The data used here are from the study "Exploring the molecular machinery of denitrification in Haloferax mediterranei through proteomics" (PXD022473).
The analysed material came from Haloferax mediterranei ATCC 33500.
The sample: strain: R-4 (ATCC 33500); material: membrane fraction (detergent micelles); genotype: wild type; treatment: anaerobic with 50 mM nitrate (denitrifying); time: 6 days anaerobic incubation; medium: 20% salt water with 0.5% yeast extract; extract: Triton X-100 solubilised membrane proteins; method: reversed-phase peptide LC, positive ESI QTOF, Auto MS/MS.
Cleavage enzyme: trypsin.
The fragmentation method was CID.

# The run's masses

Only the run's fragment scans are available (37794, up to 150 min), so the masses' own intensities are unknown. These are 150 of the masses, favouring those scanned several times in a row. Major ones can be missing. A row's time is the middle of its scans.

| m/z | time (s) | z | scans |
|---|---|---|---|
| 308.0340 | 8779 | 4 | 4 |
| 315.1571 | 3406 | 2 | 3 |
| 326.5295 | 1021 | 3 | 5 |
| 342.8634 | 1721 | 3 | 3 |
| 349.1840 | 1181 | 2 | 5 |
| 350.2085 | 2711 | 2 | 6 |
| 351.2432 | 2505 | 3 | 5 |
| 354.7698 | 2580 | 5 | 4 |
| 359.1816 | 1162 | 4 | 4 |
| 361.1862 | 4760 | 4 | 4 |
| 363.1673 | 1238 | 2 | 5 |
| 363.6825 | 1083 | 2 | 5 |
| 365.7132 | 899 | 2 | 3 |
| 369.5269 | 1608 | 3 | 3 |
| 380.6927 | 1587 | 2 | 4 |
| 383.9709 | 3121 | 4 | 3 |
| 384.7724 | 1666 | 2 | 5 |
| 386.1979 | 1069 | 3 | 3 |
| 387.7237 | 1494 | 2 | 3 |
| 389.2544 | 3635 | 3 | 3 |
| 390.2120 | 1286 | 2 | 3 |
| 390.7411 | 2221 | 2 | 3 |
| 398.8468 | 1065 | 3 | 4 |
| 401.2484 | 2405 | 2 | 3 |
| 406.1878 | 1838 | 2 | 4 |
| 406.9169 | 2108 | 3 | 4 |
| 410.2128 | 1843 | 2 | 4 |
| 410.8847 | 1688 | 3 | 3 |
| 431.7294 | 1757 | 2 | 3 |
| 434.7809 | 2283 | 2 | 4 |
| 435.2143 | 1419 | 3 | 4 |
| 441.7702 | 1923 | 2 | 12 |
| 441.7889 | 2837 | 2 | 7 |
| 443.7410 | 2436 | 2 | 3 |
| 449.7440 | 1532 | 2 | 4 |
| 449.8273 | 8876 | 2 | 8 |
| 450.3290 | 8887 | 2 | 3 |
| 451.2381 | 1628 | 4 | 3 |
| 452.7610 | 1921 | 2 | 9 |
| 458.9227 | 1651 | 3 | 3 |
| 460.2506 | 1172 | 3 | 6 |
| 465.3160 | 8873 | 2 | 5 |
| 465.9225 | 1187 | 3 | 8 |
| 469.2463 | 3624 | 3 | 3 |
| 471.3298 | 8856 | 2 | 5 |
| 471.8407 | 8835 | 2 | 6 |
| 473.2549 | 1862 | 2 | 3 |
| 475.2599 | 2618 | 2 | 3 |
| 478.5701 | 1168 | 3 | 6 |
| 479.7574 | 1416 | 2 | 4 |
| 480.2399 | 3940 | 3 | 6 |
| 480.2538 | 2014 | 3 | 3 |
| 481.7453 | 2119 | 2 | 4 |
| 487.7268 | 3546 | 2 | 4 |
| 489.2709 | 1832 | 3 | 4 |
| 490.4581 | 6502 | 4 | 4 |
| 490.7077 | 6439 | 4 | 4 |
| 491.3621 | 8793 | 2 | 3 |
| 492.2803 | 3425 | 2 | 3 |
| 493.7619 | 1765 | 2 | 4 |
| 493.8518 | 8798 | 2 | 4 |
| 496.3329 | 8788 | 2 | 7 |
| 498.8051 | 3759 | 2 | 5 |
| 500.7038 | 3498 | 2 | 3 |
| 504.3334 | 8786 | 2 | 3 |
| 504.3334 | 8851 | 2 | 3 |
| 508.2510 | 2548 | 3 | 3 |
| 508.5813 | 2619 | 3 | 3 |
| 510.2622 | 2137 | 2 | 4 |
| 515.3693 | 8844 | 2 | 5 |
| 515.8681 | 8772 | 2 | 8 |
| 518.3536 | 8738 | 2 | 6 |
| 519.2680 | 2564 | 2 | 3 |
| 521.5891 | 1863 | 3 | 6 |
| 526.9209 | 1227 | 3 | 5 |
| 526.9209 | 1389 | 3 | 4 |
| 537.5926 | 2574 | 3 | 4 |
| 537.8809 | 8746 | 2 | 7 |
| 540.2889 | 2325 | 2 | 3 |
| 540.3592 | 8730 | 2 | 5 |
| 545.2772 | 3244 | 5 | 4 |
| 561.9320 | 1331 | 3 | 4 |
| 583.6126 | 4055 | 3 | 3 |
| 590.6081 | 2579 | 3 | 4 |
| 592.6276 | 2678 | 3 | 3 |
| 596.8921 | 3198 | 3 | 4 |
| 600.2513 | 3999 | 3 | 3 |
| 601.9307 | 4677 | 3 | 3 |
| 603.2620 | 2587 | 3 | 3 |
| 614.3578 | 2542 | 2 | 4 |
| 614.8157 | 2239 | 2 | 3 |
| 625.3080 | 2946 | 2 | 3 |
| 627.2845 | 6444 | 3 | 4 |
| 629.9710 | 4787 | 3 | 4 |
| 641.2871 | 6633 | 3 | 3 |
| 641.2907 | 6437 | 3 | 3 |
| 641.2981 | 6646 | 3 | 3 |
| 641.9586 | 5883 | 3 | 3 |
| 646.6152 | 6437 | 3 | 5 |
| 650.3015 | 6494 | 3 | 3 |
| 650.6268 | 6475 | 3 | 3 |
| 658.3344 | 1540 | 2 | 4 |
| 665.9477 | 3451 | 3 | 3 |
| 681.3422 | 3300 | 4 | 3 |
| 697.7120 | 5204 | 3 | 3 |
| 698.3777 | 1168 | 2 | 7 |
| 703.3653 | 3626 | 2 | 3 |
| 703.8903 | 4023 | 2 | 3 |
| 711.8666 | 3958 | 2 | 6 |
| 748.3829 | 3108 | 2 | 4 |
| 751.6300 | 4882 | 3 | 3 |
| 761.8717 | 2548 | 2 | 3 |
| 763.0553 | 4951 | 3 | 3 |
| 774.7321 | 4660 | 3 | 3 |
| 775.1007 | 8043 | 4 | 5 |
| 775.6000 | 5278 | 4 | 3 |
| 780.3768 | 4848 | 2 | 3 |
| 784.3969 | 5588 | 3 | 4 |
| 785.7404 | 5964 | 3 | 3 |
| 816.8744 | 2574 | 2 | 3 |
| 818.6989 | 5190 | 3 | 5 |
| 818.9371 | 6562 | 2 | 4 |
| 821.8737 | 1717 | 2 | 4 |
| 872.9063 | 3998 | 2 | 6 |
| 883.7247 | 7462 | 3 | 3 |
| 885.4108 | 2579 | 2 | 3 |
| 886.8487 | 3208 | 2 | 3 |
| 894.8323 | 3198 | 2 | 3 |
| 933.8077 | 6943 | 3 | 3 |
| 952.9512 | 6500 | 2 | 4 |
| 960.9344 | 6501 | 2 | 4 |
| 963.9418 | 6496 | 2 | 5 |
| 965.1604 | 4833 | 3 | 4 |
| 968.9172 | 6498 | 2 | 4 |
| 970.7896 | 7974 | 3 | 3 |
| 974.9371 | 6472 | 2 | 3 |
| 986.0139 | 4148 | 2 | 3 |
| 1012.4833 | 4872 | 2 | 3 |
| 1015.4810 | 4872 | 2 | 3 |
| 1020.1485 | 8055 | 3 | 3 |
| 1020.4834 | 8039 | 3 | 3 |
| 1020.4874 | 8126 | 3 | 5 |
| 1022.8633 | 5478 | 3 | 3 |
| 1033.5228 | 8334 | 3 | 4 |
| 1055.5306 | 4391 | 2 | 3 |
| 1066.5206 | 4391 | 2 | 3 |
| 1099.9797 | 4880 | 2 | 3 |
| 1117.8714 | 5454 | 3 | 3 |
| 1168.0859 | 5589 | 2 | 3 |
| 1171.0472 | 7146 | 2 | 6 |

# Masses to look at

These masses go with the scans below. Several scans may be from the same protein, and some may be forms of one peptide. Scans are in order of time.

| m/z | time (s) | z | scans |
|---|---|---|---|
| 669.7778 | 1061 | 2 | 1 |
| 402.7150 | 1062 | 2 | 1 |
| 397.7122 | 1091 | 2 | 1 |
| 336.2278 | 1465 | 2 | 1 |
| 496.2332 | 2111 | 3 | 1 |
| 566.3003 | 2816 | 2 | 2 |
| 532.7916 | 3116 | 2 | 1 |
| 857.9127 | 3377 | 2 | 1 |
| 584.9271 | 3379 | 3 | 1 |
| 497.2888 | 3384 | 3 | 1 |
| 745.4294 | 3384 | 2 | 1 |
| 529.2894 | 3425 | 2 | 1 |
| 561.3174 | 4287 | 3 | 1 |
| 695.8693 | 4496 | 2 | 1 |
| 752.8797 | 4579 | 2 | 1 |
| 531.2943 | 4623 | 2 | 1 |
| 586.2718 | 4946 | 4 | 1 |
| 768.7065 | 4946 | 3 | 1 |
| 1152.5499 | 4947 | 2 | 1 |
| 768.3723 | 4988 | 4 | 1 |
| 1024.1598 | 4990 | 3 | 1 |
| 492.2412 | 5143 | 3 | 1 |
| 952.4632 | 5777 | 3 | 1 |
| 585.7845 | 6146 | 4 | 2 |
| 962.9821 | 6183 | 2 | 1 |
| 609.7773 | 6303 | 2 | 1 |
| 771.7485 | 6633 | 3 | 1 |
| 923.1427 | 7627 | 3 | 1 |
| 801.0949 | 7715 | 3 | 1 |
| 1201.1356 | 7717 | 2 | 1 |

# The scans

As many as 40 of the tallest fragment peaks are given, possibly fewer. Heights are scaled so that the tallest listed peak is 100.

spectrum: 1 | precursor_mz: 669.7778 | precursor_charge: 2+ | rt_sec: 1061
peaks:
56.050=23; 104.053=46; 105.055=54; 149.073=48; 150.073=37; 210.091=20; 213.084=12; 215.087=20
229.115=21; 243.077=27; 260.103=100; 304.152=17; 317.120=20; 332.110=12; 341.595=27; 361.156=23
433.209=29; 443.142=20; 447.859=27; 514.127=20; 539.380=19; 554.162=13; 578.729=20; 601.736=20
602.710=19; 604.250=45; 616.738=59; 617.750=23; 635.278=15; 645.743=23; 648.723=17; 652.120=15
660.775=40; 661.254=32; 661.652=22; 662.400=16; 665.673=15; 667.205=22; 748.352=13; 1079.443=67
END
Leading candidate: MQTDDESVEER
Confidence: 98%
Fragment ions: 433.209 y3, 748.352 y6, 1079.443 y9, 604.250 y10(2+), 260.103 b2, 361.156 b3, 243.077 b2-NH3, 660.775 precursor-H2O(2+), 661.254 precursor-NH3(2+), 332.110 internal TDD, 104.053 Imm-M

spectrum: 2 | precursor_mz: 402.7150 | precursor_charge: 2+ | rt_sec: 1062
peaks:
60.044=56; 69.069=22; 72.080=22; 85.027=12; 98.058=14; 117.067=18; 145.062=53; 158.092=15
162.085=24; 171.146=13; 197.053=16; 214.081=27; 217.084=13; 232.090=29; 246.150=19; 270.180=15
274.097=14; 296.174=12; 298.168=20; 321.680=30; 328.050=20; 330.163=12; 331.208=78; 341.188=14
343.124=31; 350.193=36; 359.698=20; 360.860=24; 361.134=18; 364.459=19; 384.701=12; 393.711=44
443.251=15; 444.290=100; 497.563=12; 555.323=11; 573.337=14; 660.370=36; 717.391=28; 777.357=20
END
Leading candidate: SGSELGVR
Confidence: 99%
Fragment ions: 331.208 y3, 444.290 y4, 573.337 y5, 660.370 y6, 717.391 y7, 145.062 b2, 232.090 b3, 361.134 b4, 158.092 y1-NH3, 555.323 y5-H2O, 321.680 y6-H2O(2+), 350.193 y7-H2O(2+), 214.081 b3-H2O, 343.124 b4-H2O, 60.044 a1, 117.067 a2, 393.711 precursor-H2O(2+), 270.180 internal LGV, 330.163 internal SEL, 72.080 Imm-V

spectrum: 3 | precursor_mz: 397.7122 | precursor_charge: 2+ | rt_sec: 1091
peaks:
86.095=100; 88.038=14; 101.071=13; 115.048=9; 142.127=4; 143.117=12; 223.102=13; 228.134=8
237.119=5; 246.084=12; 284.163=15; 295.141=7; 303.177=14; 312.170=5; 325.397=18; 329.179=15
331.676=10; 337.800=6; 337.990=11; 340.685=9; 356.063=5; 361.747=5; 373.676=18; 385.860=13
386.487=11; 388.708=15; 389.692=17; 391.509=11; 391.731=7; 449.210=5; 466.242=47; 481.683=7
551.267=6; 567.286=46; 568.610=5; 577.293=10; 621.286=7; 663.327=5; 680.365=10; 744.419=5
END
Leading candidate: GGLTYQR
Confidence: 85%
Fragment ions: 303.177 y2, 466.242 y3, 567.286 y4, 680.365 y5, 340.685 y5(2+), 115.048 b2, 228.134 b3, 329.179 b4, 449.210 y3-NH3, 388.708 precursor-H2O(2+), 86.095 Imm-L/I, 101.071 Imm-Q

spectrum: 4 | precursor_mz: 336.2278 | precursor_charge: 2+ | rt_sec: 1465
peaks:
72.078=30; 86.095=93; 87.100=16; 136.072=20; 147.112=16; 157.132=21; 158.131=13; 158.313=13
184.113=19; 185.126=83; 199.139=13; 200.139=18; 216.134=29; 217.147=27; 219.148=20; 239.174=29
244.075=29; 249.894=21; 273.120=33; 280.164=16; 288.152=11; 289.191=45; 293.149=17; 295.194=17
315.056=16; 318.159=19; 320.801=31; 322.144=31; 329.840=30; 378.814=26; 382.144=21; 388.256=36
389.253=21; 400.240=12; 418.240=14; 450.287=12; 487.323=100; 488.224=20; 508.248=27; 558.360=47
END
Leading candidate: LAVVAAK
Confidence: 99%
Fragment ions: 147.112 y1, 289.191 y3, 388.256 y4, 487.323 y5, 558.360 y6, 185.126 b2, 200.139 y2-H2O, 157.132 a2, 72.078 Imm-V, 86.095 Imm-L/I, 87.100 Imm-L/I 13C

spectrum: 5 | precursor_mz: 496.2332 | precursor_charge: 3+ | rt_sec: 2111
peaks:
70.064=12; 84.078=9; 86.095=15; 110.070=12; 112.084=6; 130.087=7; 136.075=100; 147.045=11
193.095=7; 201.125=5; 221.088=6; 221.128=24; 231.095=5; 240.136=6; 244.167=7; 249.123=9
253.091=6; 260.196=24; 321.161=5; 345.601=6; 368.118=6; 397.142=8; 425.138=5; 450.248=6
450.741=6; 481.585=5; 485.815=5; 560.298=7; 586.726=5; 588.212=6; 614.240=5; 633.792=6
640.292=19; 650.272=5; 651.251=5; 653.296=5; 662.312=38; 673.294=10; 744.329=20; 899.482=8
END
Leading candidate: YGDDHPELGQDIK
Confidence: 90%
Fragment ions: 260.196 y2, 560.298 y5, 899.482 y8, 450.248 y8(2+), 633.792 y11(2+), 662.312 y12(2+), 221.088 b2, 588.212 b5, 614.240 b11(2+), 130.087 y1-NH3, 653.296 y12-H2O(2+), 193.095 a2, 253.091 internal DH, 368.118 internal DDH, 425.138 internal GDDH, 640.292 internal PELGQD, 70.064 Imm-P, 86.095 Imm-L/I, 110.070 Imm-H, 136.075 Imm-Y

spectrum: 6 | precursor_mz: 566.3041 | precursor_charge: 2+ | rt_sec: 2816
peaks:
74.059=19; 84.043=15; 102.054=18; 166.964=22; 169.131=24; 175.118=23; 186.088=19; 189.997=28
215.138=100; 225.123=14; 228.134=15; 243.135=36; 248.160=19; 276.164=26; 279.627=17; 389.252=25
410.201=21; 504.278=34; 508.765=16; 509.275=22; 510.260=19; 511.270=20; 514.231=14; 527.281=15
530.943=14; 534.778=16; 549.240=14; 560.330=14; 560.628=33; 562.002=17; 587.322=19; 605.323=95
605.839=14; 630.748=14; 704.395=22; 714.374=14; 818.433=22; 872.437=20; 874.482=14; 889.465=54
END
Leading candidate: ELANVTDITR
Confidence: 99%
Fragment ions: 175.118 y1, 276.164 y2, 389.252 y3, 504.278 y4, 605.323 y5, 704.395 y6, 818.433 y7, 889.465 y8, 243.135 b2, 527.281 b5, 587.322 y5-H2O, 872.437 y8-NH3, 225.123 b2-H2O, 410.201 b4-H2O, 509.275 b5-H2O, 510.260 b5-NH3, 102.054 a1, 215.138 a2, 186.088 internal AN, 74.059 Imm-T

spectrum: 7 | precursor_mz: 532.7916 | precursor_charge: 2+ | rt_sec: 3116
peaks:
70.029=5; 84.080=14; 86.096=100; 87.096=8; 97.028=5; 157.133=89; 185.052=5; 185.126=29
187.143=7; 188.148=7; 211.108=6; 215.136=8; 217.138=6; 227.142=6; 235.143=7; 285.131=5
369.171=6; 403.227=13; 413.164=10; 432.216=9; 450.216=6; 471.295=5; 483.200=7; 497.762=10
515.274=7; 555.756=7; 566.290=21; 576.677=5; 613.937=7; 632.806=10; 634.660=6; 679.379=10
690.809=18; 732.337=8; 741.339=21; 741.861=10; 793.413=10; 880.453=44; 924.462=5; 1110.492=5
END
Leading candidate: ALSNLYLDR
Confidence: 99%
Fragment ions: 403.227 y3, 566.290 y4, 679.379 y5, 793.413 y6, 880.453 y7, 185.126 b2, 432.216 y7-NH3(2+), 369.171 b4-NH3, 157.133 a2, 86.096 Imm-L/I

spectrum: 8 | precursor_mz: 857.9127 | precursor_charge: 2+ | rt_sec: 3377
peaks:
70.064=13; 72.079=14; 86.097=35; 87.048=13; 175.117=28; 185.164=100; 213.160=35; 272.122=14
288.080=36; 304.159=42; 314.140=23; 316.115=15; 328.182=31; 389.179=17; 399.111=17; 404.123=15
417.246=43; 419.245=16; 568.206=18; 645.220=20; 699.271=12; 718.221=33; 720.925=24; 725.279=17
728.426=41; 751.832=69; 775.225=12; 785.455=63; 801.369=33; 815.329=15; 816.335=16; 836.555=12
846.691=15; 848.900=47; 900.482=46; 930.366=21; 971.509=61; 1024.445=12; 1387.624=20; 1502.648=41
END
Leading candidate: LVDGDDEADGPTLLER
Confidence: 99%
Fragment ions: 175.117 y1, 304.159 y2, 417.246 y3, 728.426 y6, 785.455 y7, 900.482 y8, 971.509 y9, 1387.624 y13, 1502.648 y14, 751.832 y14(2+), 801.369 y15(2+), 213.160 b2, 328.182 b3, 815.329 b8, 930.366 b9, 185.164 a2, 848.900 precursor-H2O(2+), 272.122 internal VDG, 288.080 internal DGD, 316.115 internal DEA, 70.064 Imm-P, 72.079 Imm-V, 86.097 Imm-L/I, 816.335 b8 13C

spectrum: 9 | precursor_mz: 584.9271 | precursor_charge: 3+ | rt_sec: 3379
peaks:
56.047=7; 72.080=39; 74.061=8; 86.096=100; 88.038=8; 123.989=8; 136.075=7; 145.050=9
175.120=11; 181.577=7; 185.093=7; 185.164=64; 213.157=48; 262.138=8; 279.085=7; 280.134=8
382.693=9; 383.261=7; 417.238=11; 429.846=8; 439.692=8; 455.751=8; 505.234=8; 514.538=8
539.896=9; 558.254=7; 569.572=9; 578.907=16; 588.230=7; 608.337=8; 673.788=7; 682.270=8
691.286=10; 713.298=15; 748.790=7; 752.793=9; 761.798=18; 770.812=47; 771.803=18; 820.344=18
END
Leading candidate: none found

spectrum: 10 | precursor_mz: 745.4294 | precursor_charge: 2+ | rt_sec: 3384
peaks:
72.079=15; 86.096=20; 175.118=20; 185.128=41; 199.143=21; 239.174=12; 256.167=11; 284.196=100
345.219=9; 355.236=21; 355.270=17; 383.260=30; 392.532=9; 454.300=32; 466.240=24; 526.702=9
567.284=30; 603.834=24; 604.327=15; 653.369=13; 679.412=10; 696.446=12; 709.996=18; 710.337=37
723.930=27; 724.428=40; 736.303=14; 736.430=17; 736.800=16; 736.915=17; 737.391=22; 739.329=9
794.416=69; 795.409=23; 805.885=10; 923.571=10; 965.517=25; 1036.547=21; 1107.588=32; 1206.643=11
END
Against scan 3, this peptide measures about 695.43 Da heavier. Recurring here: that scan's y3 and y4. Moved by the same mass: scan 3's b3 to 923.571 (b10 here).
Leading candidate: LAVVAAK[Carbamyl]GGLTYQR
Confidence: 90%
Fragment ions: 175.118 y1, 466.240 y3, 567.284 y4, 737.391 y6, 794.416 y7, 965.517 y8, 1036.547 y9, 1107.588 y10, 1206.643 y11, 603.834 y11(2+), 653.369 y12(2+), 185.128 b2, 284.196 b3, 383.260 b4, 454.300 b5, 696.446 b7, 923.571 b10, 679.412 b7-NH3, 355.270 a4, 736.430 precursor-H2O(2+), 736.915 precursor-NH3(2+), 199.143 internal VV, 72.079 Imm-V, 86.096 Imm-L/I

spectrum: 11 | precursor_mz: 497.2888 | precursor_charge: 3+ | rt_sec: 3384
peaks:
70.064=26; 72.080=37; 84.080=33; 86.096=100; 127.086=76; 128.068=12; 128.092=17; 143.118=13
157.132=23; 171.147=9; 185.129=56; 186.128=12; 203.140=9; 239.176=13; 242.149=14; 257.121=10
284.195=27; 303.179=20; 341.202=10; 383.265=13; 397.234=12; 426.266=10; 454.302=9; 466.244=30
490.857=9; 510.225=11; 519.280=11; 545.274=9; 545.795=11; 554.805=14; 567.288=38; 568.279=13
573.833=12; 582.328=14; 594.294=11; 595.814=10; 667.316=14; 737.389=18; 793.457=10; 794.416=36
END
The same neutral mass as scan 10, at another charge and at about the same time. The peaks in common include scan 10's b2, b3, b4, b5, y3, y4, y6 and y7.
Leading candidate: LAVVAAK[Carbamyl]GGLTYQR
Confidence: 90%
Fragment ions: 303.179 y2, 466.244 y3, 567.288 y4, 737.389 y6, 794.416 y7, 185.129 b2, 284.195 b3, 383.265 b4, 454.302 b5, 545.795 y10-NH3(2+), 793.457 b9-NH3, 397.234 b9-NH3(2+), 157.132 a2, 242.149 internal VAA, 72.080 Imm-V, 86.096 Imm-L/I

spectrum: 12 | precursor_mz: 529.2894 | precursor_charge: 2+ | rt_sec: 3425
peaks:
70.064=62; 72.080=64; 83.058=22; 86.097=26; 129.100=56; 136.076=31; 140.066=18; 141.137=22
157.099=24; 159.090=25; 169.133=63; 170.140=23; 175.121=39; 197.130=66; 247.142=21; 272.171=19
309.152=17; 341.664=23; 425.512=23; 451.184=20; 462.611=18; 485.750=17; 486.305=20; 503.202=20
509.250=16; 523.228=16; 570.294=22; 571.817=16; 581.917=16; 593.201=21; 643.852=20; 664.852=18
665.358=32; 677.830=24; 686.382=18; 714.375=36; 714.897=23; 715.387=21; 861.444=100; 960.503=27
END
Leading candidate: PVFDEVVPR
Confidence: 98%
Fragment ions: 175.121 y1, 272.171 y2, 714.375 y6, 861.444 y7, 960.503 y8, 197.130 b2, 169.133 a2, 247.142 internal VF, 70.064 Imm-P, 72.080 Imm-V

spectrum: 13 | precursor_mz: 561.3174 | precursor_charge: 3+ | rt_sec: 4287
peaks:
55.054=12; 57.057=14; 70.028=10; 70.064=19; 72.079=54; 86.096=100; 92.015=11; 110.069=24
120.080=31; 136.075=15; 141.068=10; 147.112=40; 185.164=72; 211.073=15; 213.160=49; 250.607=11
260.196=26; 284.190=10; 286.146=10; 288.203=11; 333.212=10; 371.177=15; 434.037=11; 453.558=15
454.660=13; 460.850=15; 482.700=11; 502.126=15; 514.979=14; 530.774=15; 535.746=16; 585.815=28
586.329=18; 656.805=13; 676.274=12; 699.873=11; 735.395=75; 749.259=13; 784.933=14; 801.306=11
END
Leading candidate: LVADLPGVDKDAIDLK
Confidence: 80%
Fragment ions: 147.112 y1, 260.196 y2, 585.815 y11(2+), 699.873 y13(2+), 735.395 y14(2+), 784.933 y15(2+), 213.160 b2, 185.164 a2, 70.064 Imm-P, 72.079 Imm-V, 86.096 Imm-L/I

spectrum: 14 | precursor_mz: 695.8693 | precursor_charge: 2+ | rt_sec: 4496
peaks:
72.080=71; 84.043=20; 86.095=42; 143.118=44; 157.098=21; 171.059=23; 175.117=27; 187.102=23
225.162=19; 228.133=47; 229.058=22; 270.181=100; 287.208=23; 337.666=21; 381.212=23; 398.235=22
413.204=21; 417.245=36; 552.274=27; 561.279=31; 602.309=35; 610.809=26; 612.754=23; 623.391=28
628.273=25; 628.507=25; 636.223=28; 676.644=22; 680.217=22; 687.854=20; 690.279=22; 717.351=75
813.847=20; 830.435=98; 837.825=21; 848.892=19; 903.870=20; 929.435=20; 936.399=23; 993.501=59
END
Leading candidate: GLVQYLNDAELR
Confidence: 99%
Fragment ions: 175.117 y1, 417.245 y3, 717.351 y6, 830.435 y7, 993.501 y8, 561.279 y9(2+), 610.809 y10(2+), 270.181 b3, 398.235 b4, 552.274 y9-H2O(2+), 602.309 y10-NH3(2+), 381.212 b4-NH3, 143.118 a2, 228.133 internal VQ, 72.080 Imm-V, 84.043 Imm-E-H2O, 86.095 Imm-L/I

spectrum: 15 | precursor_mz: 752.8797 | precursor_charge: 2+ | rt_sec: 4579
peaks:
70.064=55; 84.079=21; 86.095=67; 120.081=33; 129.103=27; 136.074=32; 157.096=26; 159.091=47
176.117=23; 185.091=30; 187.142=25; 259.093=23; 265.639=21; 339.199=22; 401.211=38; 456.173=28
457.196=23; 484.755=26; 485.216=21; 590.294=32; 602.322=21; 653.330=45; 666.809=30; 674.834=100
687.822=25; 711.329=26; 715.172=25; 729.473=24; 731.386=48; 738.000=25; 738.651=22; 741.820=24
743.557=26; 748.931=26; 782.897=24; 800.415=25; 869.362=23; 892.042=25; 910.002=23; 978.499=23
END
Leading candidate: unassigned

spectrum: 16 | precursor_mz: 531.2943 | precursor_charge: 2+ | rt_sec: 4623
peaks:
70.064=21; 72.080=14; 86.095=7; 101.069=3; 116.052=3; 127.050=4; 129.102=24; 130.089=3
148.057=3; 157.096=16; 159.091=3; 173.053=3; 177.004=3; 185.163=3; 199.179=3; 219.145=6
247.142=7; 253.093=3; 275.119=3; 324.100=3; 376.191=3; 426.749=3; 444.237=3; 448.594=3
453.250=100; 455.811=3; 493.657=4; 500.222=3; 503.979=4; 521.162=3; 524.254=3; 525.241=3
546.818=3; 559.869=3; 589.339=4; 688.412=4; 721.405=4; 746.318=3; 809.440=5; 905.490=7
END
Leading candidate: GVPSWFQIK
Confidence: 65%
Fragment ions: 721.405 y5, 905.490 y7, 453.250 y7(2+), 157.096 b2, 444.237 y7-H2O(2+), 129.102 a2, 70.064 Imm-P, 72.080 Imm-V, 86.095 Imm-L/I, 159.091 Imm-W

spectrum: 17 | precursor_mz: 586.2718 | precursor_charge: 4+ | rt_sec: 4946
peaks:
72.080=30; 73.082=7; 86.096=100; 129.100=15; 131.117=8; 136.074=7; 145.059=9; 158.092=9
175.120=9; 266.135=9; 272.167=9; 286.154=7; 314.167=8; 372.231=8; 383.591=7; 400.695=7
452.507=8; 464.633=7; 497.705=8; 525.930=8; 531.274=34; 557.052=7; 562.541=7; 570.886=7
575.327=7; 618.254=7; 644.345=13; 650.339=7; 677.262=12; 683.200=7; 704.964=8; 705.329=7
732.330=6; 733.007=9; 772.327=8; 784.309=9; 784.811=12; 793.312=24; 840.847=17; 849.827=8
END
Leading candidate: ETYIHGPYADDAVDILC[Carbamidomethyl]VPR with a potassium ion in place of a proton (+37.956 Da) (unlocalised)
Confidence: 40%
Fragment ions: 175.120 y1, 272.167 y2, 531.274 y4, 266.135 y4(2+), 644.345 y5, 793.312 b14(2+), 158.092 y1-NH3, 314.167 y5-NH3(2+), 677.262 b12-H2O(2+), 784.309 b14-H2O(2+), 840.847 b15-H2O(2+), 72.080 Imm-V, 86.096 Imm-L/I, 136.074 Imm-Y, 784.811 b14-H2O(2+) 13C

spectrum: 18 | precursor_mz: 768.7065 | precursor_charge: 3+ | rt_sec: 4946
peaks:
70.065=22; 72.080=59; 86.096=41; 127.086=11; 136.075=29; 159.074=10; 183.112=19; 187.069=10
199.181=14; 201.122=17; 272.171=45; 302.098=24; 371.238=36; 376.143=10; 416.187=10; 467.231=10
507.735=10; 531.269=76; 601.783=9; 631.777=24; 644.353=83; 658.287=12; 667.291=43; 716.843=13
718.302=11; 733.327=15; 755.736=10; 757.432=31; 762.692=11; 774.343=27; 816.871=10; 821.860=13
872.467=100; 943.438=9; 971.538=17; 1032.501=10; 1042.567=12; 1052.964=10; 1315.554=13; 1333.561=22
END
Leading candidate: ETYIHGPYADDAVDILC[Carbamidomethyl]VPR
Confidence: 90%
Fragment ions: 272.171 y2, 371.238 y3, 531.269 y4, 644.353 y5, 757.432 y6, 872.467 y7, 971.538 y8, 1042.567 y9, 631.777 b11(2+), 1333.561 b12, 667.291 b12(2+), 774.343 b14(2+), 943.438 b8-H2O, 507.735 b9-H2O(2+), 1315.554 b12-H2O, 658.287 b12-H2O(2+), 821.860 b15-H2O(2+), 762.692 precursor-H2O(3+), 302.098 internal ADD, 70.065 Imm-P, 72.080 Imm-V, 86.096 Imm-L/I, 136.075 Imm-Y

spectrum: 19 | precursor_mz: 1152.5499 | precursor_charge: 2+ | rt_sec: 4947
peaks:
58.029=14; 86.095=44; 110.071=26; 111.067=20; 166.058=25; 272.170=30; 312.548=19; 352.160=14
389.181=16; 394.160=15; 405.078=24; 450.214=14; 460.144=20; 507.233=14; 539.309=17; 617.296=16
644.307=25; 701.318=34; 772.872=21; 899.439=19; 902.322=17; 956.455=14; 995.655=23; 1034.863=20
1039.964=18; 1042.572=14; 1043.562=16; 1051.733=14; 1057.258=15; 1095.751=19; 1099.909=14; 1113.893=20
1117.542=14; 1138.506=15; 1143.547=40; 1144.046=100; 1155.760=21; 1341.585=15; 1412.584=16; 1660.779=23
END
Leading candidate: ETYIHGPYADDAVDILC[Carbamidomethyl]VPR
Confidence: 90%
Fragment ions: 272.170 y2, 1042.572 y9, 899.439 y16(2+), 394.160 b3, 644.307 b5, 701.318 b6, 1660.779 b15, 1143.547 precursor-H2O(2+), 1144.046 precursor-NH3(2+), 389.181 internal GPYA, 86.095 Imm-L/I, 110.071 Imm-H

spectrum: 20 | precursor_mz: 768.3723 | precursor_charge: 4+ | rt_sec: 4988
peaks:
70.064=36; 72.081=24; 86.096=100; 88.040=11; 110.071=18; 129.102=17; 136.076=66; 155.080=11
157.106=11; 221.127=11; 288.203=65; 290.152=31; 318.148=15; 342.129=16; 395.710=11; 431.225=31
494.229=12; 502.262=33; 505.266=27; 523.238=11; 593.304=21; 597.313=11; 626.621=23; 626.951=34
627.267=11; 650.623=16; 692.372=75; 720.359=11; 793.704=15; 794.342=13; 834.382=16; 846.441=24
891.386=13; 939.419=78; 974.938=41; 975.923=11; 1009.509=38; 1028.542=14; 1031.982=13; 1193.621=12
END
Leading candidate: HIDGAVVPGYLAPDEPDC[Carbamidomethyl]HPEGILDDIR
Confidence: 90%
Fragment ions: 288.203 y2, 939.419 y16(2+), 626.621 y16(3+), 974.938 y17(2+), 793.704 y21(3+), 494.229 b5, 593.304 b6, 692.372 b7, 846.441 b9, 1009.509 b10, 505.266 b10(2+), 1193.621 b12, 597.313 b12(2+), 155.080 internal PG, 342.129 internal PDE, 502.262 internal PGYLA, 70.064 Imm-P, 72.081 Imm-V, 86.096 Imm-L/I, 88.040 Imm-D, 110.071 Imm-H, 136.076 Imm-Y, 626.951 y16(3+) 13C

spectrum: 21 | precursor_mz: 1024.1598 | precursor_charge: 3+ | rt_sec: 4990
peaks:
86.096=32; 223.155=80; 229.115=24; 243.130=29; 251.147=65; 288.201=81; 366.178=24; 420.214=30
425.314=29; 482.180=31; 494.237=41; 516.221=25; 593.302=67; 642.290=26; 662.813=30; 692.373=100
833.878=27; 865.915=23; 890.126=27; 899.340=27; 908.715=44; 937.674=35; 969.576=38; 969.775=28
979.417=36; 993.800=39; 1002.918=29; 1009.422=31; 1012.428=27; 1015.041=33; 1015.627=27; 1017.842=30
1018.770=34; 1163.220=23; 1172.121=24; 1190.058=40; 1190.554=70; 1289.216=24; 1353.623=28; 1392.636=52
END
Same neutral mass as scan 20, at another charge and at about the same time. The peaks in common include that scan's b5, b6, b7 and y2.
Leading candidate: HIDGAVVPGYLAPDEPDC[Carbamidomethyl]HPEGILDDIR
Confidence: 90%
Fragment ions: 288.201 y2, 662.813 y11(2+), 1190.058 y21(2+), 251.147 b2, 366.178 b3, 494.237 b5, 593.302 b6, 692.373 b7, 223.155 a2, 86.096 Imm-L/I, 1190.554 y21(2+) 13C

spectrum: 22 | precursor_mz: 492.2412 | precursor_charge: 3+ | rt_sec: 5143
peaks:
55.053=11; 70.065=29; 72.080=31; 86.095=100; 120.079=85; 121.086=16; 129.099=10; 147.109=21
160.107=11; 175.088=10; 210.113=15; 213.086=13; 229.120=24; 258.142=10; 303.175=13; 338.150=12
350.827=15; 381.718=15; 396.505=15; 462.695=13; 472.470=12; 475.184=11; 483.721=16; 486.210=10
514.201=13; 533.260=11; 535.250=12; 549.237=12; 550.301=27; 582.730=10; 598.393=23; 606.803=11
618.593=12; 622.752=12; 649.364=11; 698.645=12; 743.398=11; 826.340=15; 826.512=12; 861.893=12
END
Leading candidate: FDPDFGFVQFQK
Confidence: 90%
Fragment ions: 550.301 y4, 649.364 y5, 606.803 y10(2+), 475.184 b4, 826.340 b7, 258.142 y2-NH3, 70.065 Imm-P, 72.080 Imm-V, 120.079 Imm-F

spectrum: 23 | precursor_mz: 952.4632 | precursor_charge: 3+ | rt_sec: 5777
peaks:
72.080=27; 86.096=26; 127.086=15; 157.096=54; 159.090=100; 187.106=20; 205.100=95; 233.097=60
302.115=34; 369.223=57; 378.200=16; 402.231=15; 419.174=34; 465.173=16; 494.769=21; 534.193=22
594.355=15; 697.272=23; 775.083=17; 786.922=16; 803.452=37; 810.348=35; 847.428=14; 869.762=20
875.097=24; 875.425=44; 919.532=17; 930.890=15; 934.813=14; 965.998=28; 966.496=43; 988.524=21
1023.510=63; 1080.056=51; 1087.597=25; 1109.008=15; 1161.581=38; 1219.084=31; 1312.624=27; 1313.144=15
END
Leading candidate: TMWDYLDENDLSSVVVNAPVTHPPR
Confidence: 90%
Fragment ions: 369.223 y3, 803.452 y7, 402.231 y7(2+), 988.524 y9, 494.769 y9(2+), 1087.597 y10, 965.998 y18(2+), 1023.510 y19(2+), 1080.056 y20(2+), 1161.581 y21(2+), 1219.084 y22(2+), 875.097 y23(3+), 233.097 b2, 419.174 b3, 534.193 b4, 697.272 b5, 810.348 b6, 205.100 a2, 187.106 internal SV, 302.115 internal WD, 465.173 internal WDY, 72.080 Imm-V, 86.096 Imm-L/I, 159.090 Imm-W, 875.425 y23(3+) 13C, 966.496 y18(2+) 13C

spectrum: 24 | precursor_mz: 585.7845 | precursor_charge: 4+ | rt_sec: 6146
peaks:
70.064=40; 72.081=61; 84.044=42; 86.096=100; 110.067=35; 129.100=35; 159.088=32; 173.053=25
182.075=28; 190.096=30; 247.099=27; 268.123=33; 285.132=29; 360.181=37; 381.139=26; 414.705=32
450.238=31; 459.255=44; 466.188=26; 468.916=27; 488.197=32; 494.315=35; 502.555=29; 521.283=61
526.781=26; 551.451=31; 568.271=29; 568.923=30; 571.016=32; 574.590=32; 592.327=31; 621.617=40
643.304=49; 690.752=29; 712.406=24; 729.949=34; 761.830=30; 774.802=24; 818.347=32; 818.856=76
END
Leading candidate: no confident match

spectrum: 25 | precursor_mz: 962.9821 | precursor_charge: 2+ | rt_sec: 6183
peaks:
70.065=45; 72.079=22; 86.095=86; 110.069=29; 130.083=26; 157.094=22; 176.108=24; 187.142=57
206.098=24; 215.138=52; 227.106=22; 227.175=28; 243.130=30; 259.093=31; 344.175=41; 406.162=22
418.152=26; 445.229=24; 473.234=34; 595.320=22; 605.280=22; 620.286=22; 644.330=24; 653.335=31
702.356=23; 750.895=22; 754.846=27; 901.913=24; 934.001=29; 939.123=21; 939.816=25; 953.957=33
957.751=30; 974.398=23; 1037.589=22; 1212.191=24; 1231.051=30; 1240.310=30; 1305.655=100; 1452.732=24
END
Leading candidate: TLEEFPEFLTIDDSLR
Confidence: 90%
Fragment ions: 605.280 y5, 1305.655 y11, 653.335 y11(2+), 1452.732 y12, 215.138 b2, 344.175 b3, 620.286 b5, 473.234 y4-NH3, 644.330 y11-H2O(2+), 187.142 a2, 953.957 precursor-H2O(2+), 243.130 internal LE, 70.065 Imm-P, 86.095 Imm-L/I

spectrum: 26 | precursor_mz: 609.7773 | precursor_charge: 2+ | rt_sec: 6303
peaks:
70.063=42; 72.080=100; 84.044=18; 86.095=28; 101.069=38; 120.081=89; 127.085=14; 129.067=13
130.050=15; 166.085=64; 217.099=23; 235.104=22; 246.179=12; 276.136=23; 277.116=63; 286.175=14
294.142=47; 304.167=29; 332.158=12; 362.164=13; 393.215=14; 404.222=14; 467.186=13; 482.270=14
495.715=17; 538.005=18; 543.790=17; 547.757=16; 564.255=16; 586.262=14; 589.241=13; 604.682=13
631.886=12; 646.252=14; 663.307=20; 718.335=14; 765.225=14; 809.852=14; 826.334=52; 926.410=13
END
Leading candidate: FDPDFGFVQF
Confidence: 55%
Fragment ions: 166.085 y1, 294.142 y2, 393.215 y3, 826.334 b7, 276.136 y2-H2O, 277.116 y2-NH3, 235.104 a2, 332.158 a3, 304.167 internal GFV, 70.063 Imm-P, 72.080 Imm-V, 84.044 Imm-Q-NH3, 101.069 Imm-Q, 120.081 Imm-F

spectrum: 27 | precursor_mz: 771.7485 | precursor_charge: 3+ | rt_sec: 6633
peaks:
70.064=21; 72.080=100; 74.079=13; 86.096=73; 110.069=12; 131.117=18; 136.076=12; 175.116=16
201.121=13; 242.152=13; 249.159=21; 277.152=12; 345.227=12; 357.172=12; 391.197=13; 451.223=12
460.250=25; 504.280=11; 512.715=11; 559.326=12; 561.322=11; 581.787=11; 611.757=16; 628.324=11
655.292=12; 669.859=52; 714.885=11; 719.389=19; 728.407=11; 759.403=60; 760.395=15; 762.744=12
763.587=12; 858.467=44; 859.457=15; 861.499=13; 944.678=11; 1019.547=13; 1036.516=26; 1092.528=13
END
Leading candidate: IYNLLSTHIAETVVAEVDGIR
Confidence: 90%
Fragment ions: 175.116 y1, 345.227 y3, 460.250 y4, 559.326 y5, 759.403 y7, 858.467 y8, 277.152 b2, 391.197 b3, 504.280 b4, 728.407 b13(2+), 669.859 b12-H2O(2+), 719.389 b13-H2O(2+), 249.159 a2, 201.121 internal LS, 72.080 Imm-V, 86.096 Imm-L/I, 110.069 Imm-H, 136.076 Imm-Y

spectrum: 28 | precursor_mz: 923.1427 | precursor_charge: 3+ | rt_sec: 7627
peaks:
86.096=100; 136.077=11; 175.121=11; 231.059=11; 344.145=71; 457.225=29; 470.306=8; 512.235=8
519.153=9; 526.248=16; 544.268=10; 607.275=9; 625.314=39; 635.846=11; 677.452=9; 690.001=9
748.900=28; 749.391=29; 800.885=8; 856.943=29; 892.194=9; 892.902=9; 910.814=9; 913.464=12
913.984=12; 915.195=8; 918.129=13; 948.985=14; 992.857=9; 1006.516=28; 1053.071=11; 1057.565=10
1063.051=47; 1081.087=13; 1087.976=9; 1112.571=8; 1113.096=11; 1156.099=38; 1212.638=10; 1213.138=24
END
Leading candidate: DDIISVLDALTDPEGRPVFDEVVPR
Confidence: 99%
Fragment ions: 175.121 y1, 470.306 y4, 1057.565 y9, 635.846 y11(2+), 748.900 y13(2+), 856.943 y15(2+), 913.464 y16(2+), 948.985 y17(2+), 1006.516 y18(2+), 1063.051 y19(2+), 1112.571 y20(2+), 1156.099 y21(2+), 1212.638 y22(2+), 231.059 b2, 344.145 b3, 457.225 b4, 544.268 b5, 526.248 b5-H2O, 625.314 b6-H2O, 86.096 Imm-L/I, 1213.138 y22(2+) 13C

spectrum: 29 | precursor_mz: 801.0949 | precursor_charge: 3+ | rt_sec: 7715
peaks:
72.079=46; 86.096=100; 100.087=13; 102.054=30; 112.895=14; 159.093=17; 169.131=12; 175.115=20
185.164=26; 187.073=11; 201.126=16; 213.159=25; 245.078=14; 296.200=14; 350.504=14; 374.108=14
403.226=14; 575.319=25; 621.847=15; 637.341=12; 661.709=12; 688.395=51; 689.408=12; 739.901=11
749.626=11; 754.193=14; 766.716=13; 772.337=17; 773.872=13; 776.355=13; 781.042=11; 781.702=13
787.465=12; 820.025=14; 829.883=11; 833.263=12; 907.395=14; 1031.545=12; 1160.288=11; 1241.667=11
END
Leading candidate: VITEEGVTIADIEDEVIATIDR
Confidence: 90%
Fragment ions: 403.226 y3, 575.319 y5, 688.395 y6, 787.465 y7, 1031.545 y9, 637.341 y11(2+), 213.159 b2, 1241.667 b12, 296.200 b3-H2O, 185.164 a2, 187.073 internal EG, 245.078 internal ED, 72.079 Imm-V, 86.096 Imm-L/I, 102.054 Imm-E

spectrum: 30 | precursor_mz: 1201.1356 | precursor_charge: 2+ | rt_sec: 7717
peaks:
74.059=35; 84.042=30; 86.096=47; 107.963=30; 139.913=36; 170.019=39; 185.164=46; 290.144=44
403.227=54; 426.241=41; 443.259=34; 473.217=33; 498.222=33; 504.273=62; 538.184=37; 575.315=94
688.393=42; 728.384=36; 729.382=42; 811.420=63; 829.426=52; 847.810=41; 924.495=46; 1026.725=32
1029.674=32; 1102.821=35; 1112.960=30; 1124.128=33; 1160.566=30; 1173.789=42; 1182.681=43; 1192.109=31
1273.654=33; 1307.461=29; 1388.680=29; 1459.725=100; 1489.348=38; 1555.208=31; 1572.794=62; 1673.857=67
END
Same neutral mass as scan 29, in a different charge state and at about the same time. Shared peaks include that scan's y3, y5 and y6.
Leading candidate: VITEEGVTIADIEDEVIATIDR
Confidence: 90%
Fragment ions: 290.144 y2, 403.227 y3, 504.273 y4, 575.315 y5, 688.393 y6, 1160.566 y10, 1273.654 y11, 1388.680 y12, 1459.725 y13, 1572.794 y14, 1673.857 y15, 728.384 b7, 829.426 b8, 811.420 b8-H2O, 924.495 b9-H2O, 185.164 a2, 1192.109 precursor-H2O(2+), 473.217 internal ITEE, 74.059 Imm-T, 86.096 Imm-L/I

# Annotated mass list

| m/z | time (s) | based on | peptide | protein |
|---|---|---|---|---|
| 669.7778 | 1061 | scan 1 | MQTDDESVEER | Phosphodiesterase (I3R4Y5) |
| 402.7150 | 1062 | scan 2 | SGSELGVR | Phosphodiesterase (I3R4Y5) |
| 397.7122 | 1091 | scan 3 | GGLTYQR | Phosphodiesterase (I3R4Y5) |
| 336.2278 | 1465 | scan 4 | LAVVAAK | Phosphodiesterase (I3R4Y5) |
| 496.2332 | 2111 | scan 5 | YGDDHPELGQDIK | mat |
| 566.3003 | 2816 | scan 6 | ELANVTDITR | mat |
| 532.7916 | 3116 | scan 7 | ALSNLYLDR | mat |
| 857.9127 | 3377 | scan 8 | LVDGDDEADGPTLLER | Phosphodiesterase (I3R4Y5) |
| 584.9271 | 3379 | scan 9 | unassigned | - |
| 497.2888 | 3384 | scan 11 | LAVVAAK[Carbamyl]GGLTYQR | Phosphodiesterase (I3R4Y5) |
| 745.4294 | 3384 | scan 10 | LAVVAAK[Carbamyl]GGLTYQR | Phosphodiesterase (I3R4Y5) |
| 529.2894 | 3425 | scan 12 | PVFDEVVPR | Phosphodiesterase (I3R4Y5) |
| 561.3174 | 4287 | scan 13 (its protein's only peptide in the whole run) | LVADLPGVDKDAIDLK (uncertain) | hsp20, if the peptide is right (rests on one peptide) |
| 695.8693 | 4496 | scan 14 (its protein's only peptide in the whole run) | GLVQYLNDAELR | rps9P (rests on one peptide) |
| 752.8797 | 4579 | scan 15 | unassigned | - |
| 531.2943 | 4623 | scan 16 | GVPSWFQIK (uncertain) | Phosphodiesterase (I3R4Y5), if the peptide is right |
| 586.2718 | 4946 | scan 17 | ETYIHGPYADDAVDILC[Carbamidomethyl]VPR and a potassium ion in place of a proton (+37.956 Da), position not fixed by the fragments (only a guess) | Phosphodiesterase (I3R4Y5), if the peptide is right |
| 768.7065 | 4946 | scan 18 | ETYIHGPYADDAVDILC[Carbamidomethyl]VPR | Phosphodiesterase (I3R4Y5) |
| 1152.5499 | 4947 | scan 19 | ETYIHGPYADDAVDILC[Carbamidomethyl]VPR | Phosphodiesterase (I3R4Y5) |
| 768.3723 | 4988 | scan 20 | HIDGAVVPGYLAPDEPDC[Carbamidomethyl]HPEGILDDIR | Phosphodiesterase (I3R4Y5) |
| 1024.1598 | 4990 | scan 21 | HIDGAVVPGYLAPDEPDC[Carbamidomethyl]HPEGILDDIR | Phosphodiesterase (I3R4Y5) |
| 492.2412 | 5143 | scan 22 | FDPDFGFVQFQK | Phosphodiesterase (I3R4Y5) |
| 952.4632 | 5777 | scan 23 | TMWDYLDENDLSSVVVNAPVTHPPR | Phosphodiesterase (I3R4Y5) |
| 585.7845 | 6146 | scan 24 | unassigned | - |
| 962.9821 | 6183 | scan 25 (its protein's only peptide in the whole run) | TLEEFPEFLTIDDSLR | Uncharacterized protein (I3R5K9) (rests on one peptide) |
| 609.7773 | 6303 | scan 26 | FDPDFGFVQF (uncertain) | Phosphodiesterase (I3R4Y5), if the peptide is right |
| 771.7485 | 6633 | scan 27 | IYNLLSTHIAETVVAEVDGIR | mat |
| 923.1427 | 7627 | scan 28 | DDIISVLDALTDPEGRPVFDEVVPR | Phosphodiesterase (I3R4Y5) |
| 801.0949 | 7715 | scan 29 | VITEEGVTIADIEDEVIATIDR | mat |
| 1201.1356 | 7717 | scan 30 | VITEEGVTIADIEDEVIATIDR | mat |

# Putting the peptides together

- Scans 1, 2, 3, 4, 8, 10, 11, 12, 18, 19, 20, 21, 22, 23 and 28: 12 peptides of Phosphodiesterase (HFX_1589, I3R4Y5). These scans cover residues 95-147, 192-203, 289-318, 359-366, 388-432 and 522-532 of its 540 residues. Scans 16, 17 and 26 may belong here too.
- Scans 5, 6, 7, 27, 29 and 30: 5 peptides of S-adenosylmethionine synthase (mat, I3R5D5). These scans cover residues 46-54, 188-200, 317-337 and 361-392 of its 402 residues.